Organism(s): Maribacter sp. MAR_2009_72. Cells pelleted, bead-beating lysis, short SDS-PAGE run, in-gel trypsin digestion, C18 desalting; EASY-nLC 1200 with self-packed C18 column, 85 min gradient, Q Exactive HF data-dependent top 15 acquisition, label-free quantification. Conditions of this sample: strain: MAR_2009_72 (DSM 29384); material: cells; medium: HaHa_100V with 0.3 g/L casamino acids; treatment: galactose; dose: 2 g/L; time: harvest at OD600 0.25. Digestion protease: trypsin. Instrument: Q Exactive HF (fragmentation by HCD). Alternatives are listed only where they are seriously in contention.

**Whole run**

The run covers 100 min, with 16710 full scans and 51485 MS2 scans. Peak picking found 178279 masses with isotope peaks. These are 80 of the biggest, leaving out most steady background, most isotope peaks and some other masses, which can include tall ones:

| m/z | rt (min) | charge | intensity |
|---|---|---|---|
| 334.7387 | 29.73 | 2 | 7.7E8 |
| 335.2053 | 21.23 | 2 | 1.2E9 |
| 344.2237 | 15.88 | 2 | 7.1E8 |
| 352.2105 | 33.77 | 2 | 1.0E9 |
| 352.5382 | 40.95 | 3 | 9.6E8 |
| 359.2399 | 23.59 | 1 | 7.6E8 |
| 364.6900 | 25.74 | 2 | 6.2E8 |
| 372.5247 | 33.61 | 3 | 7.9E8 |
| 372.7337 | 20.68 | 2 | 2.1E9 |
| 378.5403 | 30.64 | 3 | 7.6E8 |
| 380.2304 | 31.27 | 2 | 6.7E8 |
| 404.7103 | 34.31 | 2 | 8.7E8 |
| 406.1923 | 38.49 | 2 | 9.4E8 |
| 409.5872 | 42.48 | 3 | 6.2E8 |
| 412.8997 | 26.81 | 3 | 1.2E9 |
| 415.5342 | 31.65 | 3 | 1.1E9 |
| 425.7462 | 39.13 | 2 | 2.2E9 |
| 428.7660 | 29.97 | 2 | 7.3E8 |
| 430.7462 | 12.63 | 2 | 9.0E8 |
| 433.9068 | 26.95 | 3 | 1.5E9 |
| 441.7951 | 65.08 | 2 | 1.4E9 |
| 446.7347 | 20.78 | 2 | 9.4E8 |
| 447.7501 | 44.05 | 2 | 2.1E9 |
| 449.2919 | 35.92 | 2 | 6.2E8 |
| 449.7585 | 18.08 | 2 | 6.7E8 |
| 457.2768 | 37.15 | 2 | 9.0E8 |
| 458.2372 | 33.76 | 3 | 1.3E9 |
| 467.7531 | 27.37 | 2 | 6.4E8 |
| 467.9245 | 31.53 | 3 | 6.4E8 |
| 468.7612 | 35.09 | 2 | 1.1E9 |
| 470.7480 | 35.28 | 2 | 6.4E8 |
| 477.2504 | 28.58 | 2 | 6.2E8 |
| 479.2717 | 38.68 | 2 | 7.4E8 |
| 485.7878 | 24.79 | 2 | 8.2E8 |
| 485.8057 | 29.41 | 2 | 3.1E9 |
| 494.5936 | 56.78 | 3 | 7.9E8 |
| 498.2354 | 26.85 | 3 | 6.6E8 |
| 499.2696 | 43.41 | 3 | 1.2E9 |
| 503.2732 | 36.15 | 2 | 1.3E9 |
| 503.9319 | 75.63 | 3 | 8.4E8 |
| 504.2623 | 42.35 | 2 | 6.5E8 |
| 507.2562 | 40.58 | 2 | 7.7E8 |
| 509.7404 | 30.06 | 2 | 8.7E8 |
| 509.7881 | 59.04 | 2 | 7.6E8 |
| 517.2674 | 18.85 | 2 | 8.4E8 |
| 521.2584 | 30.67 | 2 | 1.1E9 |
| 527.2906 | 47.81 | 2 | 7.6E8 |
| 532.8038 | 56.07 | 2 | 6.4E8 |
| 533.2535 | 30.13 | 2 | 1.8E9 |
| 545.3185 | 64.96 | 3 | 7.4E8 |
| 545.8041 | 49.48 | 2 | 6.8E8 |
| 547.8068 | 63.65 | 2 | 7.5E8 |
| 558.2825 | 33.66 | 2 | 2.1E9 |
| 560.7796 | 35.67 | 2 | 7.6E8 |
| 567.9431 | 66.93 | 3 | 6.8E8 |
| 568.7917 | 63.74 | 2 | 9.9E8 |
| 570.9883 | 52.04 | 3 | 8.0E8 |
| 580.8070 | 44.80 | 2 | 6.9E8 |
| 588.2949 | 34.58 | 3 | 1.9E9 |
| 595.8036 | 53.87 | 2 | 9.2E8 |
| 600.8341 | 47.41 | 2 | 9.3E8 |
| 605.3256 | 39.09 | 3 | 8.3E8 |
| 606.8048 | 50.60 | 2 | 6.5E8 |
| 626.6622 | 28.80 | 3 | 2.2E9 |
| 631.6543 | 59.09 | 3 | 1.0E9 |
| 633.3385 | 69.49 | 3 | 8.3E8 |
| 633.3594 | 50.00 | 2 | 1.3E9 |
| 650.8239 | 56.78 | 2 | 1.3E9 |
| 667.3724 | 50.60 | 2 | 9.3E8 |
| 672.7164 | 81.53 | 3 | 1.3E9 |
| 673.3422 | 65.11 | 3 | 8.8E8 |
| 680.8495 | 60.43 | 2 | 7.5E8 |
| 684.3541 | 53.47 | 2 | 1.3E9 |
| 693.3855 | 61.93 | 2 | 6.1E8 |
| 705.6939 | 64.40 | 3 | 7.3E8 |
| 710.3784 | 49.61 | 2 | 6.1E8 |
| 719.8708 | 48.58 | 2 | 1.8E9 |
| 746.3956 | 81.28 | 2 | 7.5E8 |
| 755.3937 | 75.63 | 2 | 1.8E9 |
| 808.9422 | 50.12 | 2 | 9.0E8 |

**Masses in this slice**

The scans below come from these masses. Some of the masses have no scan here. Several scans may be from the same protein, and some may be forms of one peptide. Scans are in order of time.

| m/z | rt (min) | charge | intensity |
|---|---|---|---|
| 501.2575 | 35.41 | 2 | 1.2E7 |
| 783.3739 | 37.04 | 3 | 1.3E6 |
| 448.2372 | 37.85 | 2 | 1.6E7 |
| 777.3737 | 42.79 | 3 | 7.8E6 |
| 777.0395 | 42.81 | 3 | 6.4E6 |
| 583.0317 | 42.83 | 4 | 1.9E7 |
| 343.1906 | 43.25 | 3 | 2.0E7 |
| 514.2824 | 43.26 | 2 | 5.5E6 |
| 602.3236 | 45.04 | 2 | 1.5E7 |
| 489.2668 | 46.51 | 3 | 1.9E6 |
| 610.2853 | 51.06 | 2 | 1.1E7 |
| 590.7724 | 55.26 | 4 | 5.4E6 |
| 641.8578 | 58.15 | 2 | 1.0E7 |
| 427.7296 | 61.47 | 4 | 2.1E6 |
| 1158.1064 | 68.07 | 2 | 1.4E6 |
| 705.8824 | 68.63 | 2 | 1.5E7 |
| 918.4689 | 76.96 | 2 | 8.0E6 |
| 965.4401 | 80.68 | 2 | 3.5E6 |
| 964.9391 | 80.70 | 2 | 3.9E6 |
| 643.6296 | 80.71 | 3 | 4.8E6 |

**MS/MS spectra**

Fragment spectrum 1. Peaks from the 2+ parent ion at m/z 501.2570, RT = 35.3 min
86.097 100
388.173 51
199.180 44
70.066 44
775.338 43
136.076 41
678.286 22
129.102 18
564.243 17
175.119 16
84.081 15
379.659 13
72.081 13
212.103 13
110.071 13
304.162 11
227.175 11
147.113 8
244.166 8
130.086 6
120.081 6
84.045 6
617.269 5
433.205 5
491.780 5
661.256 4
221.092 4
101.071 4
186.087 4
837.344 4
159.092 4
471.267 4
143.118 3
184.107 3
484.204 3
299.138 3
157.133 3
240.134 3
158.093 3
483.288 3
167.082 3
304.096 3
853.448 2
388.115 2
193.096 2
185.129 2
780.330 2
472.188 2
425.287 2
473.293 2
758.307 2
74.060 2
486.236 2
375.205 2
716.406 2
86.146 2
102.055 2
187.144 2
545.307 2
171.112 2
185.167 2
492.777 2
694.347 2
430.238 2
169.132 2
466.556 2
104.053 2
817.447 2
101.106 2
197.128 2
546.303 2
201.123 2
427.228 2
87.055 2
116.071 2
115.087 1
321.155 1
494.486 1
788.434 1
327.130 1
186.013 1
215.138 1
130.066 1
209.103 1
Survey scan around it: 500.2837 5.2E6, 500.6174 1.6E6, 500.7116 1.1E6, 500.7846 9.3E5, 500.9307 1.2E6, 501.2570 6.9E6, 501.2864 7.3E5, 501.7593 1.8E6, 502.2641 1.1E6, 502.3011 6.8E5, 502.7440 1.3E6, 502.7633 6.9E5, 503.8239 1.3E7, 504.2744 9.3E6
Annotated peaks: 86.097 imm. L/I; 388.173 y6++; 199.180 a2; 70.066 imm. P; 775.338 y6; 678.286 y5; 564.243 y4; 175.119 y1; 379.659 y6-NH3++; 212.103 int PN; 304.162 y2; 227.175 b2; 84.045 imm. E-H2O; 433.205 y3; 661.256 y5-NH3; 184.107 int PN-CO; 158.093 y1-NH3; 472.188 int PNME; 758.307 y6-NH3; 102.055 imm. E; 104.053 imm. M; 87.055 imm. N
Potential peptides:
* LLPNMEER | 99%

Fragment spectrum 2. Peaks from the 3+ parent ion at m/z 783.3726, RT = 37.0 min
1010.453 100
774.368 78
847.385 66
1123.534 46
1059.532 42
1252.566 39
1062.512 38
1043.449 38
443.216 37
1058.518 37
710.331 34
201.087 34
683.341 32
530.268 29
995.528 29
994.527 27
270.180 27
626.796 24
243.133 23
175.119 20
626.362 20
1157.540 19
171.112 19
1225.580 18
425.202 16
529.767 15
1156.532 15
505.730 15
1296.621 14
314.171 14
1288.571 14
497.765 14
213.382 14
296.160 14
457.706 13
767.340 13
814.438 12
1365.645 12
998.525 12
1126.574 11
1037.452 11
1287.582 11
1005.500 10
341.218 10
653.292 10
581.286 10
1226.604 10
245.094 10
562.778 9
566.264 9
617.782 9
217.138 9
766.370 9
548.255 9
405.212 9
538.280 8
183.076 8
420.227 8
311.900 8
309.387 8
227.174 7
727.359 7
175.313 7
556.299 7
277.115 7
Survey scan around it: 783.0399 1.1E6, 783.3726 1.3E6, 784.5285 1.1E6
Annotated peaks: 1043.449 b10; 1058.518 y9; 530.268 y9++ M+1; 995.528 y9-CH4SO M+1; 994.527 y9-CH4SO; 626.362 y5; 1157.540 b11 M+1; 529.767 y9++; 1156.532 b11; 497.765 y9-CH4SO++; 457.706 b9++; 767.340 b8; 814.438 y7; 1287.582 b12; 653.292 b7; 566.264 b6; 548.255 b6-H2O
Potential peptides:
* HGANSVSNFEIMPM[+15.9949]STPERPK at M+3 | 90%

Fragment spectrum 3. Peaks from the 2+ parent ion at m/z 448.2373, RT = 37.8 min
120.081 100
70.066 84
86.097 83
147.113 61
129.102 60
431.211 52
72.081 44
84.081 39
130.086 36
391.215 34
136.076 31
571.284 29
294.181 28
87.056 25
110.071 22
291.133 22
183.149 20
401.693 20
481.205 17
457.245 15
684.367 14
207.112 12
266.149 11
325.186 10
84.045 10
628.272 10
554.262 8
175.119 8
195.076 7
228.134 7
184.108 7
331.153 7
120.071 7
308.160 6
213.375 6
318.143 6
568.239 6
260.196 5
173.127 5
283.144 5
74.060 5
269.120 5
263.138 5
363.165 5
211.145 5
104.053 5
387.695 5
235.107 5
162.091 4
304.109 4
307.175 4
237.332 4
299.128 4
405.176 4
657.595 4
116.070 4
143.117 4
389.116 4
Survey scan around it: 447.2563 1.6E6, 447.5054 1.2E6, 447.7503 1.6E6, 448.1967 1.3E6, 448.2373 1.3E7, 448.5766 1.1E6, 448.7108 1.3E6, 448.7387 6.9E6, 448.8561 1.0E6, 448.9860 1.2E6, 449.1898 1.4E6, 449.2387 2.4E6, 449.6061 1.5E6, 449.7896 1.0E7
Annotated peaks: 120.081 imm. F; 70.066 imm. P; 86.097 imm. L/I; 147.113 y1; 129.102 y1-H2O; 84.081 imm. K-NH3; 130.086 y1-NH3; 391.215 y6++; 136.076 imm. Y; 571.284 y4; 294.181 y2; 87.056 a1; 183.149 int PI-CO; 457.245 y3; 684.367 y5; 325.186 b3; 554.262 y4-NH3; 195.076 b2-NH3; 228.134 int IN; 184.108 a2; 308.160 b3-NH3; 211.145 int PI; 307.175 b3-H2O
Potential peptides:
* NPINYFK | 99%

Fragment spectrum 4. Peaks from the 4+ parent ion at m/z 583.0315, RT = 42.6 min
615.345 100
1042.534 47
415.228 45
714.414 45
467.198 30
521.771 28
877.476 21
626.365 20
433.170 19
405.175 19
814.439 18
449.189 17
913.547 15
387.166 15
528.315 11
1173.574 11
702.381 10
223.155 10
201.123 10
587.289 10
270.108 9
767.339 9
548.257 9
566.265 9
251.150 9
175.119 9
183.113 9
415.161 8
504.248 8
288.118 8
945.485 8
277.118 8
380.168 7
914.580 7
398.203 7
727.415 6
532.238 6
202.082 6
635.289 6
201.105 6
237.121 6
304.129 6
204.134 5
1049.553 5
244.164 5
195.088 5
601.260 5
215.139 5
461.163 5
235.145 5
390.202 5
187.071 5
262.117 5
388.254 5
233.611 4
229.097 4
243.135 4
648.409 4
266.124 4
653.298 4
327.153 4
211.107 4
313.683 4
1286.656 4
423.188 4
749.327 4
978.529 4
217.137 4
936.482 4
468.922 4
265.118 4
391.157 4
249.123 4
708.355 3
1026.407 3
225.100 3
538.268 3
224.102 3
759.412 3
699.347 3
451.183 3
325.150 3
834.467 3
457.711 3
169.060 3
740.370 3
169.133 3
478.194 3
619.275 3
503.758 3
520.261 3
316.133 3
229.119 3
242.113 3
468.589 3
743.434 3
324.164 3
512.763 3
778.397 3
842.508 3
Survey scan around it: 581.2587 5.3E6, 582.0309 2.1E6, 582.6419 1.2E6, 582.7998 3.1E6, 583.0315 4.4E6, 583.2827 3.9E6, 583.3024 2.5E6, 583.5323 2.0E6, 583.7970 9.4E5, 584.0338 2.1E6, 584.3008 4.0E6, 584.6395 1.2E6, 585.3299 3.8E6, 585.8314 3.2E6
Annotated peaks: 1042.534 y9; 467.198 b5; 521.771 y9++; 626.365 y5; 814.439 y7; 449.189 b5-H2O; 1173.574 y10; 587.289 y10++; 767.339 b8; 548.257 b6-H2O; 566.265 b6; 504.248 int NFEI; 945.485 y8; 380.168 b4; 727.415 y6; 635.289 b7-H2O; 244.164 y2; 195.088 b2; 390.202 int FEI; 266.124 b3; 653.298 b7; 327.153 b7++; 313.683 y5++; 1286.656 y11; 749.327 b8-H2O; 391.157 int NFE; 708.355 y12++; 225.100 b5-H2O++; 538.268 a6; 699.347 y12-H2O++; 457.711 b9++; 478.194 int SNFE; 316.133 int PMS; 512.763 y9-H2O++
Potential peptides:
* HGANSVSNFEIMPMSTPERPK | 99%

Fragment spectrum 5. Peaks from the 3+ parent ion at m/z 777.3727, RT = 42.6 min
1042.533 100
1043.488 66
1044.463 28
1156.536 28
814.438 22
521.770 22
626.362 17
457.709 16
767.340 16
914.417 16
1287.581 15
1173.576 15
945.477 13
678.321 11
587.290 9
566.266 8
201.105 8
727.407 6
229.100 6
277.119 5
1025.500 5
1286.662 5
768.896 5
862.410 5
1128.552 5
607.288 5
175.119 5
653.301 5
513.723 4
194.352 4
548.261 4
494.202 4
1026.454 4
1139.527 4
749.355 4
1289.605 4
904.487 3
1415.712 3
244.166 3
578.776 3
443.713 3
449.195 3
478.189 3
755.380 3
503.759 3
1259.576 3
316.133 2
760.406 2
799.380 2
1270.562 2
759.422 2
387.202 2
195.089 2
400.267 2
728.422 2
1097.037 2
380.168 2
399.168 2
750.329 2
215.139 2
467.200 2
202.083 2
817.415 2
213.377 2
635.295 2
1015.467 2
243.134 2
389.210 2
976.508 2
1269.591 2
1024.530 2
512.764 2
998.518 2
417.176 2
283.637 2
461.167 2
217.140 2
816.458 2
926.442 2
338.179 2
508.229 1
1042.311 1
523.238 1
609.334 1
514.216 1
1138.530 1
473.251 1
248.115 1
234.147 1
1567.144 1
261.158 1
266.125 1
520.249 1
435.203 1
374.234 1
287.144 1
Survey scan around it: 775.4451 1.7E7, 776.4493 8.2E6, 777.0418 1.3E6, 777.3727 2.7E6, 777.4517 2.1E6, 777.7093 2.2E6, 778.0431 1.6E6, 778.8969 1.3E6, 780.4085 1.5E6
Annotated peaks: 1042.533 y9; 1043.488 b19++; 1156.536 b11; 814.438 y7; 521.770 y9++; 626.362 y5; 457.709 b9++; 767.340 b8; 914.417 b9; 1287.581 b12; 1173.576 y10; 945.477 y8; 587.290 y10++; 566.266 b6; 201.105 int MP-CO; 727.407 y6; 229.100 int MP; 277.119 int FE; 1025.500 y9-NH3; 1286.662 y11; 653.301 b7; 513.723 b10-NH3++; 548.261 b6-H2O; 1139.527 b11-NH3; 1415.712 y12; 244.166 y2; 578.776 b11++; 449.195 b5-H2O; 1259.576 a12; 316.133 int PMS; 1270.562 b12-NH3; 195.089 b2; 400.267 y3; 380.168 b4; 215.139 int EI-CO; 467.200 b5; 202.083 int NS; 635.295 b7-H2O; 243.134 int EI; 1024.530 y9-H2O; 512.764 y9-H2O++; 283.637 b6++; 609.334 y5-NH3; 1138.530 b11-H2O; 473.251 y8++; 248.115 b3-H2O; 266.125 b3
Potential peptides:
* HGANSVSNFEIMPMSTPERPK at M+1 | 99%

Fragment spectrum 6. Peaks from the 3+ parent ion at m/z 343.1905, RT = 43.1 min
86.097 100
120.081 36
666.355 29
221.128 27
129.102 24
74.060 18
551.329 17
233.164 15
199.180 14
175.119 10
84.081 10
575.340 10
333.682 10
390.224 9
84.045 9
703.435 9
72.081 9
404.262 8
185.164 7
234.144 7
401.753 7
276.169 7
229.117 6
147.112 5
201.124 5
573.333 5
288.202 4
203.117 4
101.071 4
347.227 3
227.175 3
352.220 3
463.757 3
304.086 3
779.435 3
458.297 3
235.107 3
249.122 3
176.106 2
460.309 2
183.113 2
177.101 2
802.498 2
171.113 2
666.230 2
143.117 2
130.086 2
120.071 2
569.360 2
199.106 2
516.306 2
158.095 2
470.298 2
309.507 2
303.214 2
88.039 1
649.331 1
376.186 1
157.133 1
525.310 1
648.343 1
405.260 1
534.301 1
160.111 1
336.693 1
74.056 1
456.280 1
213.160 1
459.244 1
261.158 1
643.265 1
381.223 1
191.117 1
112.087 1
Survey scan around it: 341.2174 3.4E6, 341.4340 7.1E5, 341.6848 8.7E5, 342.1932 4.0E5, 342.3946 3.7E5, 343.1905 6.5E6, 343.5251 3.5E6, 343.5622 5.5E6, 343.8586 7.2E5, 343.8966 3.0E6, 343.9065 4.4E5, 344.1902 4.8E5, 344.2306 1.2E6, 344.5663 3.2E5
Annotated peaks: 86.097 imm. L/I; 120.081 imm. F; 666.355 y5; 221.128 a2; 74.060 a1; 551.329 y4; 233.164 int FI-CO; 175.119 y1; 84.081 imm. K-NH3; 333.682 y5++; 390.224 y6++; 404.262 y3; 276.169 y4++; 229.117 int ID; 201.124 int ID-CO; 463.757 y7++; 779.435 y6; 249.122 b2; 158.095 y1-NH3; 309.507 y7+++; 303.214 y2; 88.039 imm. D; 649.331 y5-NH3; 376.186 int FID; 648.343 y5-H2O; 534.301 y4-NH3; 261.158 int FI; 381.223 y6-H2O++; 112.087 imm. R-NH3
Potential peptides:
* TFIDFTKR | 99%
Probably co-isolated: LIVKDILSK/3 at m/z 343.56, with 147.112 y1; 227.175 b2; 234.144 y2; 347.227 y3; 460.309 y4; 575.340 y5; 703.435 y6; 802.498 y7

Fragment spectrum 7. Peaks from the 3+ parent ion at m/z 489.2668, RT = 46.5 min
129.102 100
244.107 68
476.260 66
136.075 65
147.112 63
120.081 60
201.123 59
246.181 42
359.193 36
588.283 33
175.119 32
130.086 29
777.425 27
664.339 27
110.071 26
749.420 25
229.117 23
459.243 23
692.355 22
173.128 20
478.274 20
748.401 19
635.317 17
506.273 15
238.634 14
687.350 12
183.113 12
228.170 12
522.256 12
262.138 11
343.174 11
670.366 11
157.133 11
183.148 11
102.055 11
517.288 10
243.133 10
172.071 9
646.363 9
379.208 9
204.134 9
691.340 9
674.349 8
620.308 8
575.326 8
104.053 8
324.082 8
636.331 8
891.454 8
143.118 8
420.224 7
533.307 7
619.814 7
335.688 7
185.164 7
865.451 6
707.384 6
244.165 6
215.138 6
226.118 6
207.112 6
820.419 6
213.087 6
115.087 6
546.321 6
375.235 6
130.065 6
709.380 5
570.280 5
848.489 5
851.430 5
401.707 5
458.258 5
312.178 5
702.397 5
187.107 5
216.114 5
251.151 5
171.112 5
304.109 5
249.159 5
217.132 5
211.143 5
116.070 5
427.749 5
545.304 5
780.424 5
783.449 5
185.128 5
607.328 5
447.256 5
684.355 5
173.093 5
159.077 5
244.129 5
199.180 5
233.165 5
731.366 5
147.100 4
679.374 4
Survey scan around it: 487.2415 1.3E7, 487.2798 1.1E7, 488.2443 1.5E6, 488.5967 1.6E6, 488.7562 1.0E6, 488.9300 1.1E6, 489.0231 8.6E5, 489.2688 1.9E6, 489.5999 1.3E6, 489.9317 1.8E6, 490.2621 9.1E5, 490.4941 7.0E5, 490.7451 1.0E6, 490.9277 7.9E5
Annotated peaks: 476.260 y4; 120.081 imm. F; 201.123 b2; 175.119 y1; 173.128 a2; 238.634 y4++; 183.113 b2-H2O; 646.363 y6; 379.208 y3; 674.349 y13-NH3++; 575.326 y5; 891.454 b9; 226.118 int TAA-H2O; 820.419 b8; 401.707 b8-H2O++; 244.129 int TAA; 731.366 b7-H2O
Potential peptides:
* TVKDGFTAAVPFGR | 90%

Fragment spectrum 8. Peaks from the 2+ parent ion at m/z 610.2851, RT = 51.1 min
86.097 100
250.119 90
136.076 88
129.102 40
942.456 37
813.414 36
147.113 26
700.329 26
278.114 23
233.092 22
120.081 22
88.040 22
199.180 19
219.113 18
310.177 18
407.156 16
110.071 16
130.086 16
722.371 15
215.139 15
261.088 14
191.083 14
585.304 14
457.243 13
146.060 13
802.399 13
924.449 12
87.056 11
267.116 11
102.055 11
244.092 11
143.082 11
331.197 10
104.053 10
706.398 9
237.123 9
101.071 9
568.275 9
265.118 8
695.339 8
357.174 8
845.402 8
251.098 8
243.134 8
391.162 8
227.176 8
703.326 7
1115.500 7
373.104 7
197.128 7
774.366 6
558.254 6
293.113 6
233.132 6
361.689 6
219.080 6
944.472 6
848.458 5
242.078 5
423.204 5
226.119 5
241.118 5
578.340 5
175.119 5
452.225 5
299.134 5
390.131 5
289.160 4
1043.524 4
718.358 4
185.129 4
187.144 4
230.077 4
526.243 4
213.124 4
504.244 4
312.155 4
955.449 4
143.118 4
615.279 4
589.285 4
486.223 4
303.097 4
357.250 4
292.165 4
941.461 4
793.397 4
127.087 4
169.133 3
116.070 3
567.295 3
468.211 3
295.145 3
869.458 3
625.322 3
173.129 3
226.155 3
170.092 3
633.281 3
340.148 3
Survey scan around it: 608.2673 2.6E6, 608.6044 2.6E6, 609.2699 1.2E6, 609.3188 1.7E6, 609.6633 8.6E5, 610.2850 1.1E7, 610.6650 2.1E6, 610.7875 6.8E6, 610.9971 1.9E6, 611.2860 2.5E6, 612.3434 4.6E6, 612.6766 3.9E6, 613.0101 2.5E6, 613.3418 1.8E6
Annotated peaks: 86.097 imm. L/I; 250.119 a2; 136.076 imm. Y; 129.102 y1-H2O; 942.456 y7; 813.414 y6; 147.113 y1; 700.329 y5; 278.114 b2; 120.081 imm. F; 88.040 imm. D; 310.177 y2; 407.156 b3; 130.086 y1-NH3; 215.139 int EI-CO; 261.088 b2-NH3; 585.304 y4; 457.243 y3; 924.449 y7-H2O; 87.056 a1; 102.055 imm. E; 244.092 int DQ; 101.071 imm. Q; 568.275 y4-NH3; 265.118 int YE-CO; 243.134 int EI; 391.162 int DQF; 293.113 int YE; 390.131 b3-NH3; 504.244 int IDQF; 486.223 int EIDQ; 292.165 y2-H2O; 567.295 y4-H2O
Potential peptides:
* NYEIDQFYK | 99%

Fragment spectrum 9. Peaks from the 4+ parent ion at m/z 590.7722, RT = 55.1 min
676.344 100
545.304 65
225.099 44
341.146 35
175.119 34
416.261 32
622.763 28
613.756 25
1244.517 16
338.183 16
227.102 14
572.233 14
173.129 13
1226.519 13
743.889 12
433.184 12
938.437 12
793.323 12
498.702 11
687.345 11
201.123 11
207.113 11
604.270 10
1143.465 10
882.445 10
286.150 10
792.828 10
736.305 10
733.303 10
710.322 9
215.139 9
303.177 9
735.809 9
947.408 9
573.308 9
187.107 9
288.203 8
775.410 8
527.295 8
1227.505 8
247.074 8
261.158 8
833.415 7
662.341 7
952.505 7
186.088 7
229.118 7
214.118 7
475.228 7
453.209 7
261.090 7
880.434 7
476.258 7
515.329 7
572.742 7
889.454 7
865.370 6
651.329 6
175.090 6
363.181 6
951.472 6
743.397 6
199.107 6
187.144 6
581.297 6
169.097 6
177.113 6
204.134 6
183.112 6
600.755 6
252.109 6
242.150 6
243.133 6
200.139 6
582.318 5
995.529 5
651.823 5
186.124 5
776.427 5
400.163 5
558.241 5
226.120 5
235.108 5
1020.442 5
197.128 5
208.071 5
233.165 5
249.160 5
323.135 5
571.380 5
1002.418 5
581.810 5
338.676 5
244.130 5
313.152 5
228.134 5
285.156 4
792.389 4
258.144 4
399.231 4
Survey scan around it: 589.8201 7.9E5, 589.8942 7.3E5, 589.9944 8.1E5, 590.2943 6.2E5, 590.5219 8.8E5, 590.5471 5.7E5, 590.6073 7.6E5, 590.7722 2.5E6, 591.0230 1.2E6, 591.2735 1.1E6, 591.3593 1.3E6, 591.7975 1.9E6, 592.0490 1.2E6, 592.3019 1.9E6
Annotated peaks: 676.344 y5; 545.304 y4; 225.099 b2; 341.146 int PEN; 175.119 y1; 416.261 y3; 622.763 b11++; 613.756 b11-H2O++; 1244.517 b11; 338.183 b3; 227.102 int PE; 572.233 b10++; 1226.519 b11-H2O; 433.184 b8++; 793.323 b14++ M+1; 498.702 b9++; 201.123 int ID-CO; 1143.465 b10; 286.150 y2-NH3; 792.828 b14++; 736.305 b13++ M+1; 215.139 int EI-CO; 303.177 y2; 735.809 b13++; 775.410 y6; 527.295 y4-H2O; 229.118 int ID; 214.118 int NV; 453.209 b4; 261.090 int ME; 889.454 y7; 865.370 b8; 199.107 int TP; 242.150 int IQ; 243.133 int EI; 186.124 int NV-CO; 1020.442 b18-NH3++; 323.135 int PEN-H2O; 338.676 y5++; 399.231 y3-NH3
Potential peptides:
* SHIDGSMHMFTPENVMEIQR at M+1 | 99%
Protein: Queuine tRNA-ribosyltransferase (tgt, A0A223VAV5, Maribacter cobaltidurans)

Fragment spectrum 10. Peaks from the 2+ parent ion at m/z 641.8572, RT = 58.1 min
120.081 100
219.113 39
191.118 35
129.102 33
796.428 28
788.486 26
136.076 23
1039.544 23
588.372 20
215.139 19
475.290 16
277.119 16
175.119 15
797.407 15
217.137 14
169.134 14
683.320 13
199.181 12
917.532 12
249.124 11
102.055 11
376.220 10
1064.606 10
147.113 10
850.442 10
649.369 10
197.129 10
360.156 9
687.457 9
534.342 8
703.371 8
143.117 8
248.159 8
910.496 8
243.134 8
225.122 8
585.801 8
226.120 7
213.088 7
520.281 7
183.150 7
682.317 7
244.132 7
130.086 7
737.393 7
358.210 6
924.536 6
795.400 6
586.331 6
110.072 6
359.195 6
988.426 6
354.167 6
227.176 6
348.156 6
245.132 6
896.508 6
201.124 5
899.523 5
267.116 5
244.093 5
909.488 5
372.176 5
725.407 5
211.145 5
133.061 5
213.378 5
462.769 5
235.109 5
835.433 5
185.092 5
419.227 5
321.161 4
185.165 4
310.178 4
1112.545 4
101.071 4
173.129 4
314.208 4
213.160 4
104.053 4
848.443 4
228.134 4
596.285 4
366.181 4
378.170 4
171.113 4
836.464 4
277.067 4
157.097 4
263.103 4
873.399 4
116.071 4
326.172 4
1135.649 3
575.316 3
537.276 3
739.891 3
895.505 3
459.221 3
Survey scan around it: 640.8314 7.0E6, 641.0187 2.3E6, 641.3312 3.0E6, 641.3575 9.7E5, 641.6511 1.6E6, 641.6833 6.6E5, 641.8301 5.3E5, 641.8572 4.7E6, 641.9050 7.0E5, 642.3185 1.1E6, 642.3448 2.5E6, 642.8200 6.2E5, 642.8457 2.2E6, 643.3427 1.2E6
Annotated peaks: 120.081 imm. F; 219.113 b2; 191.118 a2; 129.102 y1-H2O; 788.486 y7; 588.372 y5; 475.290 y4; 917.532 y8; 102.055 imm. E; 376.220 y3; 1064.606 y9; 147.113 y1; 360.156 int FET-H2O; 248.159 y2; 130.086 y1-NH3; 358.210 y3-H2O; 359.195 y3-NH3; 348.156 int AFE; 899.523 y8-H2O; 101.071 imm. Q; 314.208 int TVI; 366.181 b3; 378.170 int FET; 1135.649 y10
Potential peptides:
* FAFETVIVQTK | 99%

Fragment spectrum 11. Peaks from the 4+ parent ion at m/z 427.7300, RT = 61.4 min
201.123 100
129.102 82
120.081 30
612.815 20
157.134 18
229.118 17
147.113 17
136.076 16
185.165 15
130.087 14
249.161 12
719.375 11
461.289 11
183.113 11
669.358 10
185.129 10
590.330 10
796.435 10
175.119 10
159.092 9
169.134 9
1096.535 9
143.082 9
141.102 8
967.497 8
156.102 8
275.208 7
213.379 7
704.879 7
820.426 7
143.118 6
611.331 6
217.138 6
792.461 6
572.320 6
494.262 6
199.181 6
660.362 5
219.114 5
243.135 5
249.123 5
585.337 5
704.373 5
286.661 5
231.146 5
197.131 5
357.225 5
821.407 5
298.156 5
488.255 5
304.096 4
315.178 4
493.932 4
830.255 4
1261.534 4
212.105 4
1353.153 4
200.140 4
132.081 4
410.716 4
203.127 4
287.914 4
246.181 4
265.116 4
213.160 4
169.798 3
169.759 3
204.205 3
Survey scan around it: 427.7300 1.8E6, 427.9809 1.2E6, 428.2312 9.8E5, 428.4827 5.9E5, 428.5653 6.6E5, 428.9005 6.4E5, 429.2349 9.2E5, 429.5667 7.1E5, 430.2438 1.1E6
Annotated peaks: 201.123 a2; 129.102 y1-H2O; 120.081 imm. F; 612.815 y9++; 157.134 int LA-CO; 229.118 b2; 147.113 y1; 130.087 y1-NH3; 719.375 y5; 461.289 y3; 669.358 y10++; 185.129 int LA; 590.330 y4; 159.092 imm. W; 1096.535 y8; 143.082 int AA; 967.497 y7; 275.208 y2; 704.879 y11++; 820.426 y6; 572.320 y4-H2O; 494.262 y12+++ M+1; 660.362 y10-H2O++; 249.123 int FT; 286.661 y4-H2O++; 231.146 y3++; 493.932 y12+++; 410.716 y6++
Potential peptides:
* DLAAIKEFTEEWKK | 99%

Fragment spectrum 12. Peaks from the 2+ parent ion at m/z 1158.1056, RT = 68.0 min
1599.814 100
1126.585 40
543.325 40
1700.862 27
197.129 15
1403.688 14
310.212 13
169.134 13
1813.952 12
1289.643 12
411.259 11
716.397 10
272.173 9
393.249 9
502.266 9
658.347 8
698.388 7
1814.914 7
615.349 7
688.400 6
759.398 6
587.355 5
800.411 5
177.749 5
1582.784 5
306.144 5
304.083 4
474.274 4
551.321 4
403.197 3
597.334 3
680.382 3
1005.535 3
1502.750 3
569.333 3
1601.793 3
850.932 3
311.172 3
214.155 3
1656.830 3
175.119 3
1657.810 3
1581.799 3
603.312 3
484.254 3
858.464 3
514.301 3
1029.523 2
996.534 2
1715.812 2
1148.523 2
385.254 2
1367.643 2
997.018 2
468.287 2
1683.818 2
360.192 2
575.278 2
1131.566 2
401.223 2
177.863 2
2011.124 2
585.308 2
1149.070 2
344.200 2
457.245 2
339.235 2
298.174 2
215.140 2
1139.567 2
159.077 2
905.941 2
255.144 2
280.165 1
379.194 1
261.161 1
Annotated peaks: 1599.814 y15; 1126.585 y11; 543.325 y5; 1700.862 y16; 197.129 int PV; 1403.688 y13; 310.212 int PVL; 169.134 int PV-CO; 1813.952 y17; 1289.643 y12; 411.259 int PVLT; 716.397 b7; 272.173 y2; 502.266 b5; 658.347 y6; 698.388 b7-H2O; 615.349 b6; 688.400 a7; 759.398 y7; 587.355 a6; 800.411 y15++; 1582.784 y15-NH3; 306.144 b3; 474.274 a5; 403.197 b4; 597.334 b6-H2O; 1005.535 y19++; 1502.750 y14; 850.932 y16++; 311.172 int PVN; 175.119 y1; 1581.799 y15-H2O; 484.254 b5-H2O; 858.464 y8; 1029.523 y10; 996.534 y19-H2O++; 385.254 y3; 997.018 y19-NH3++; 468.287 y4-H2O; 1683.818 y16-NH3; 298.174 int TPV; 215.140 int LT; 159.077 b2; 255.144 y2-NH3; 280.165 int TPV-H2O
Potential peptides:
* TGFPVLTPVNYPGNVTN[+0.9840]GTIPR | 99%

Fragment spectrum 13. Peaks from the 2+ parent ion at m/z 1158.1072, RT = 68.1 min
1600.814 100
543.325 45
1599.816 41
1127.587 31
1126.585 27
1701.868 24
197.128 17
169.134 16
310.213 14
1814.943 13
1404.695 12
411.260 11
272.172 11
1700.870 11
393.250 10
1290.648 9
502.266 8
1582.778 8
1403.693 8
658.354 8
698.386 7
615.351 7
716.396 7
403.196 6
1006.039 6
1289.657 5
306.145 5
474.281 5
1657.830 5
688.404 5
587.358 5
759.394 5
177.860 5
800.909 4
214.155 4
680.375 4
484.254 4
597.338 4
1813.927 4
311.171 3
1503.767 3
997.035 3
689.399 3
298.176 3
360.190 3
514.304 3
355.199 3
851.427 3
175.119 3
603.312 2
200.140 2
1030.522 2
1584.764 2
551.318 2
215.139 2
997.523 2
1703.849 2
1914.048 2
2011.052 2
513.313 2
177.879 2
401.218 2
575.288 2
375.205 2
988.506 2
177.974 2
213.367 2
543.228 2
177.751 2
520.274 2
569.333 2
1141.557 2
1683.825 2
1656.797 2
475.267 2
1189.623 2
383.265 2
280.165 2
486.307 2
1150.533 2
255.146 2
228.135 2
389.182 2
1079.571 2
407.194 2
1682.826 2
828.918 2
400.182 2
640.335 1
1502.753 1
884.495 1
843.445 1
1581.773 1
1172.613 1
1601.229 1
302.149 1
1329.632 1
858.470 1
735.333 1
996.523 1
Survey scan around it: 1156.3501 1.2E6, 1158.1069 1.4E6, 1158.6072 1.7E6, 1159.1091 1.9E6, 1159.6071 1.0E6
The same precursor as scan 12 and at about the same time. Recurring here: scan 12's y8, y11, y12, y13, y14, y15, y16 and y17.
Annotated peaks: 543.325 y5; 1599.816 y15; 1127.587 y11 M+1; 1126.585 y11; 310.213 int PVL; 1404.695 y13 M+1; 411.260 int PVLT; 272.172 y2; 1700.870 y16; 502.266 b5; 1582.778 y15-NH3; 1403.693 y13; 658.354 y6; 698.386 b7-H2O; 615.351 b6; 716.396 b7; 403.196 b4; 1289.657 y12; 306.145 b3; 688.404 a7; 587.358 a6; 759.394 y7; 484.254 b5-H2O; 597.338 b6-H2O; 1813.927 y17; 311.171 int PVN; 997.035 y19-NH3++; 298.176 int TPV; 175.119 y1; 401.218 int GFPV; 375.205 a4; 1683.825 y16-NH3; 1189.623 b11; 280.165 int TPV-H2O; 486.307 y4; 255.146 y2-NH3; 1682.826 y16-H2O; 640.335 y6-H2O; 1502.753 y14; 1172.613 b11-NH3; 302.149 int GFP; 858.470 y8; 996.523 y19-H2O++
Potential peptides:
* TGFPVLTPVNYPGNVTN[+0.9840]GTIPR | 99%

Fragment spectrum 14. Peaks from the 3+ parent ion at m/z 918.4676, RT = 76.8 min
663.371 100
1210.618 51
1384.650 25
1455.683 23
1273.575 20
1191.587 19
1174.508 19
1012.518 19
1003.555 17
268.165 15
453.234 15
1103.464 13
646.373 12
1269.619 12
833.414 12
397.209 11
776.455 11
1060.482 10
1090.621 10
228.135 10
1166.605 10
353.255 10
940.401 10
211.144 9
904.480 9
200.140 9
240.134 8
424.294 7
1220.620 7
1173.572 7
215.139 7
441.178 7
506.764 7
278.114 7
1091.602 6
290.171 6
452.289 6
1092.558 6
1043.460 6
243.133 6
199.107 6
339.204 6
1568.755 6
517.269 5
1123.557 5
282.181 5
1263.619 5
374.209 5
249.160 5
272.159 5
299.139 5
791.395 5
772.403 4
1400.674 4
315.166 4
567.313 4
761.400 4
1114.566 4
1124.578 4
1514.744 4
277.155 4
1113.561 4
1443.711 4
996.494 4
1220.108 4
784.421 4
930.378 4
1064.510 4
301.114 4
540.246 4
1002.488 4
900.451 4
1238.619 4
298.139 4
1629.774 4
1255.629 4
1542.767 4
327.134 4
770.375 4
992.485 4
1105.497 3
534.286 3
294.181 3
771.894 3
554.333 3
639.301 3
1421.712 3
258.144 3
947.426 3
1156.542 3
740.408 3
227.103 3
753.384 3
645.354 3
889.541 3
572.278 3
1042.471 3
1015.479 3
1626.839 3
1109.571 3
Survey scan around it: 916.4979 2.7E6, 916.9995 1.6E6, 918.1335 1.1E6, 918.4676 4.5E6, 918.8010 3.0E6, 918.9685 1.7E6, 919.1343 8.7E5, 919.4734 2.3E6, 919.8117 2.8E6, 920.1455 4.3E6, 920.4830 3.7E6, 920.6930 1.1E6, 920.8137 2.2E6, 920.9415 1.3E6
Annotated peaks: 1210.618 y10; 1012.518 y8; 1003.555 b8; 1166.605 b9; 904.480 b7; 441.178 int YYN; 506.764 y8++; 1568.755 y13-H2O; 517.269 b4-NH3; 249.160 a2; 791.395 b6; 1114.566 y9 M+1; 277.155 b2; 1113.561 y9; 1443.711 b11; 784.421 y6; 540.246 int VYYN; 1238.619 y20++; 1542.767 b12; 534.286 b4; 294.181 y2; 771.894 b12++; 554.333 y4; 572.278 int PMTEL
Potential peptides:
* YLEKEQIVYYNVPTPMTELFFK at M+1 | 90%

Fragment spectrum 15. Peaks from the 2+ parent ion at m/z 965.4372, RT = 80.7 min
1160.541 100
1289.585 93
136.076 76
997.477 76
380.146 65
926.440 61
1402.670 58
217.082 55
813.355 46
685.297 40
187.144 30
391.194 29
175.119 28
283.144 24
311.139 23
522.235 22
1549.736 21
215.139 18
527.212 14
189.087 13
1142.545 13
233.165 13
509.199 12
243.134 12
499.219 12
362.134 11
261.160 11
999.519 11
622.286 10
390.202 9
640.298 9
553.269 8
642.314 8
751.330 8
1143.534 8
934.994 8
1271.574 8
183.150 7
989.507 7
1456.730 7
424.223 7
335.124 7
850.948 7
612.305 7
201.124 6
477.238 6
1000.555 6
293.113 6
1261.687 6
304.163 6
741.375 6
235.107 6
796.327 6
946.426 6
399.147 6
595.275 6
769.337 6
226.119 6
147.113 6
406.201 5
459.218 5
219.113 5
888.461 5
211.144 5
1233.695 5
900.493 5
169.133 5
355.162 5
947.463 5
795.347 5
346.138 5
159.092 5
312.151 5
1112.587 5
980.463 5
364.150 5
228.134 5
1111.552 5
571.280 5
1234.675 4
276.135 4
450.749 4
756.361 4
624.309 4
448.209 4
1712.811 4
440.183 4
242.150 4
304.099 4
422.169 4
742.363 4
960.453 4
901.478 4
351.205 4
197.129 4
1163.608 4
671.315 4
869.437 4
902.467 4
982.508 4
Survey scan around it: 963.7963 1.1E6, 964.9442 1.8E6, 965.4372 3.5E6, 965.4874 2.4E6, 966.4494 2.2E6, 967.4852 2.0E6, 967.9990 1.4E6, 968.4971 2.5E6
Annotated peaks: 1160.541 y9; 1289.585 y10; 136.076 imm. Y; 997.477 y8; 380.146 b3; 926.440 y7; 1402.670 y11; 217.082 b2; 813.355 y6; 685.297 y5; 391.194 y3; 175.119 y1; 283.144 int YF-CO; 311.139 int YF; 522.235 y4; 1549.736 y12; 215.139 int LE-CO; 527.212 b4; 189.087 a2; 233.165 int FL-CO; 509.199 b4-H2O; 243.134 int LE; 499.219 a4; 362.134 b3-H2O; 261.160 int FL; 622.286 b5-H2O; 390.202 int FLE; 640.298 b5; 553.269 int EYFL; 751.330 b6-H2O; 1271.574 y10-H2O; 424.223 int YFL; 612.305 a5; 477.238 int LEYA; 293.113 int EY; 304.163 y2; 235.107 int YA; 796.327 y6-NH3; 769.337 b6; 795.347 y6-H2O; 346.138 int EYA-H2O; 364.150 int EYA; 1712.811 y13; 440.183 int EYF; 242.150 int LQ; 422.169 int EYF-H2O
Potential peptides:
* SEYFLEYALQYMSER at M+1 | 99%

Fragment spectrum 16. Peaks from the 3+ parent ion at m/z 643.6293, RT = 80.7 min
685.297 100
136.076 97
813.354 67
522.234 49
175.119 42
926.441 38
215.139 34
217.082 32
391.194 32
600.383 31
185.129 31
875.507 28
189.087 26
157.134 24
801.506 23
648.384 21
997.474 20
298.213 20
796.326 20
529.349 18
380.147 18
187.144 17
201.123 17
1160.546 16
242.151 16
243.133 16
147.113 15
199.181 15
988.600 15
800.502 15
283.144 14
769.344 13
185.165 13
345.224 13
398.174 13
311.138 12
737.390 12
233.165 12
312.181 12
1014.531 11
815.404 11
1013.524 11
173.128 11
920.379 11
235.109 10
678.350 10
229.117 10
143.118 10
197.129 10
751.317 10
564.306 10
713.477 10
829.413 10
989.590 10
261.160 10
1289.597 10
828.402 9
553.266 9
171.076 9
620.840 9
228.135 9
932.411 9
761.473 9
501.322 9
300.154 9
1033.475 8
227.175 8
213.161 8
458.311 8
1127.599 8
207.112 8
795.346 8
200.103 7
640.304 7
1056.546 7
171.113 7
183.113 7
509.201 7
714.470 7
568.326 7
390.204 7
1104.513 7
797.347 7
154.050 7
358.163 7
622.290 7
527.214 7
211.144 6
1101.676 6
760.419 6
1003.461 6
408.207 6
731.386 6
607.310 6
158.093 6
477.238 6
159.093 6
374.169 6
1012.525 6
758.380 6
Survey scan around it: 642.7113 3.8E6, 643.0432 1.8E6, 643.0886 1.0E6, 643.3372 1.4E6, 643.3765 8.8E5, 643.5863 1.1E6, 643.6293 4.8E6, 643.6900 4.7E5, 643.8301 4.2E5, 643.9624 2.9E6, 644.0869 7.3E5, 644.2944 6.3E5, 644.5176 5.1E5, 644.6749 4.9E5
Annotated peaks: 685.297 y5; 136.076 imm. Y; 813.354 y6; 522.234 y4; 175.119 y1; 926.441 y7; 215.139 int LE-CO; 217.082 b2; 391.194 y3; 185.129 int AL; 189.087 a2; 157.134 int AL-CO; 997.474 y8; 796.326 y6-NH3; 380.147 b3; 1160.546 y9; 242.151 int LQ; 243.133 int LE; 283.144 int YF-CO; 769.344 b6; 398.174 y6-H2O++; 311.138 int YF; 233.165 int FL-CO; 235.109 int YA; 751.317 b6-H2O; 261.160 int FL; 1289.597 y10; 553.266 int EYFL; 932.411 b7; 207.112 int YA-CO; 795.346 y6-H2O; 640.304 b5; 509.201 b4-H2O; 390.204 int FLE; 622.290 b5-H2O; 527.214 b4; 158.093 y1-NH3; 477.238 int LEYA; 374.169 y3-NH3
Potential peptides:
* SEYFLEYALQYMSER | 99%
Probably co-isolated: IKNLEDDIALSLAALGIR/3 at m/z 642.37, with 345.224 y3; 458.311 y4; 529.349 y5; 600.383 y6; 800.502 y8; 1012.525 b9

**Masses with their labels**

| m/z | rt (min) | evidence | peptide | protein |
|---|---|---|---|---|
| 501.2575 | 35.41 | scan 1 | LLPNMEER | - |
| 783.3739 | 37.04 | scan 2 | HGANSVSNFEIMPM[+15.9949]STPERPK at M+3 | - |
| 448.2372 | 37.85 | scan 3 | NPINYFK | - |
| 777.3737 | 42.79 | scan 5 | HGANSVSNFEIMPMSTPERPK at M+1 | - |
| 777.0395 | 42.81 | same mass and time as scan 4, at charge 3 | HGANSVSNFEIMPMSTPERPK | - |
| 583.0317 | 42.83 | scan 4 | HGANSVSNFEIMPMSTPERPK | - |
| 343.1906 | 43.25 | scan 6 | TFIDFTKR | - |
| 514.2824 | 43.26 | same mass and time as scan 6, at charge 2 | TFIDFTKR | - |
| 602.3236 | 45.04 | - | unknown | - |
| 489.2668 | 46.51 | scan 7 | TVKDGFTAAVPFGR | - |
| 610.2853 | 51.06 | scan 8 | NYEIDQFYK | - |
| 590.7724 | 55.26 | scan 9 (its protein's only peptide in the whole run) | SHIDGSMHMFTPENVMEIQR at M+1 | tgt (rests on one peptide) |
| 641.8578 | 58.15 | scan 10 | FAFETVIVQTK | - |
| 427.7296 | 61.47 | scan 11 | DLAAIKEFTEEWKK | - |
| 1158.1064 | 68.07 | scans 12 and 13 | TGFPVLTPVNYPGNVTN[+0.9840]GTIPR | - |
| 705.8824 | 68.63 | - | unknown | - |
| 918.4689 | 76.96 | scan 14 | YLEKEQIVYYNVPTPMTELFFK at M+1 | - |
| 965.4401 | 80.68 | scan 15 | SEYFLEYALQYMSER at M+1 | - |
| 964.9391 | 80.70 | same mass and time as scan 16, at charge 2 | SEYFLEYALQYMSER | - |
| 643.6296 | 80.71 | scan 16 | SEYFLEYALQYMSER | - |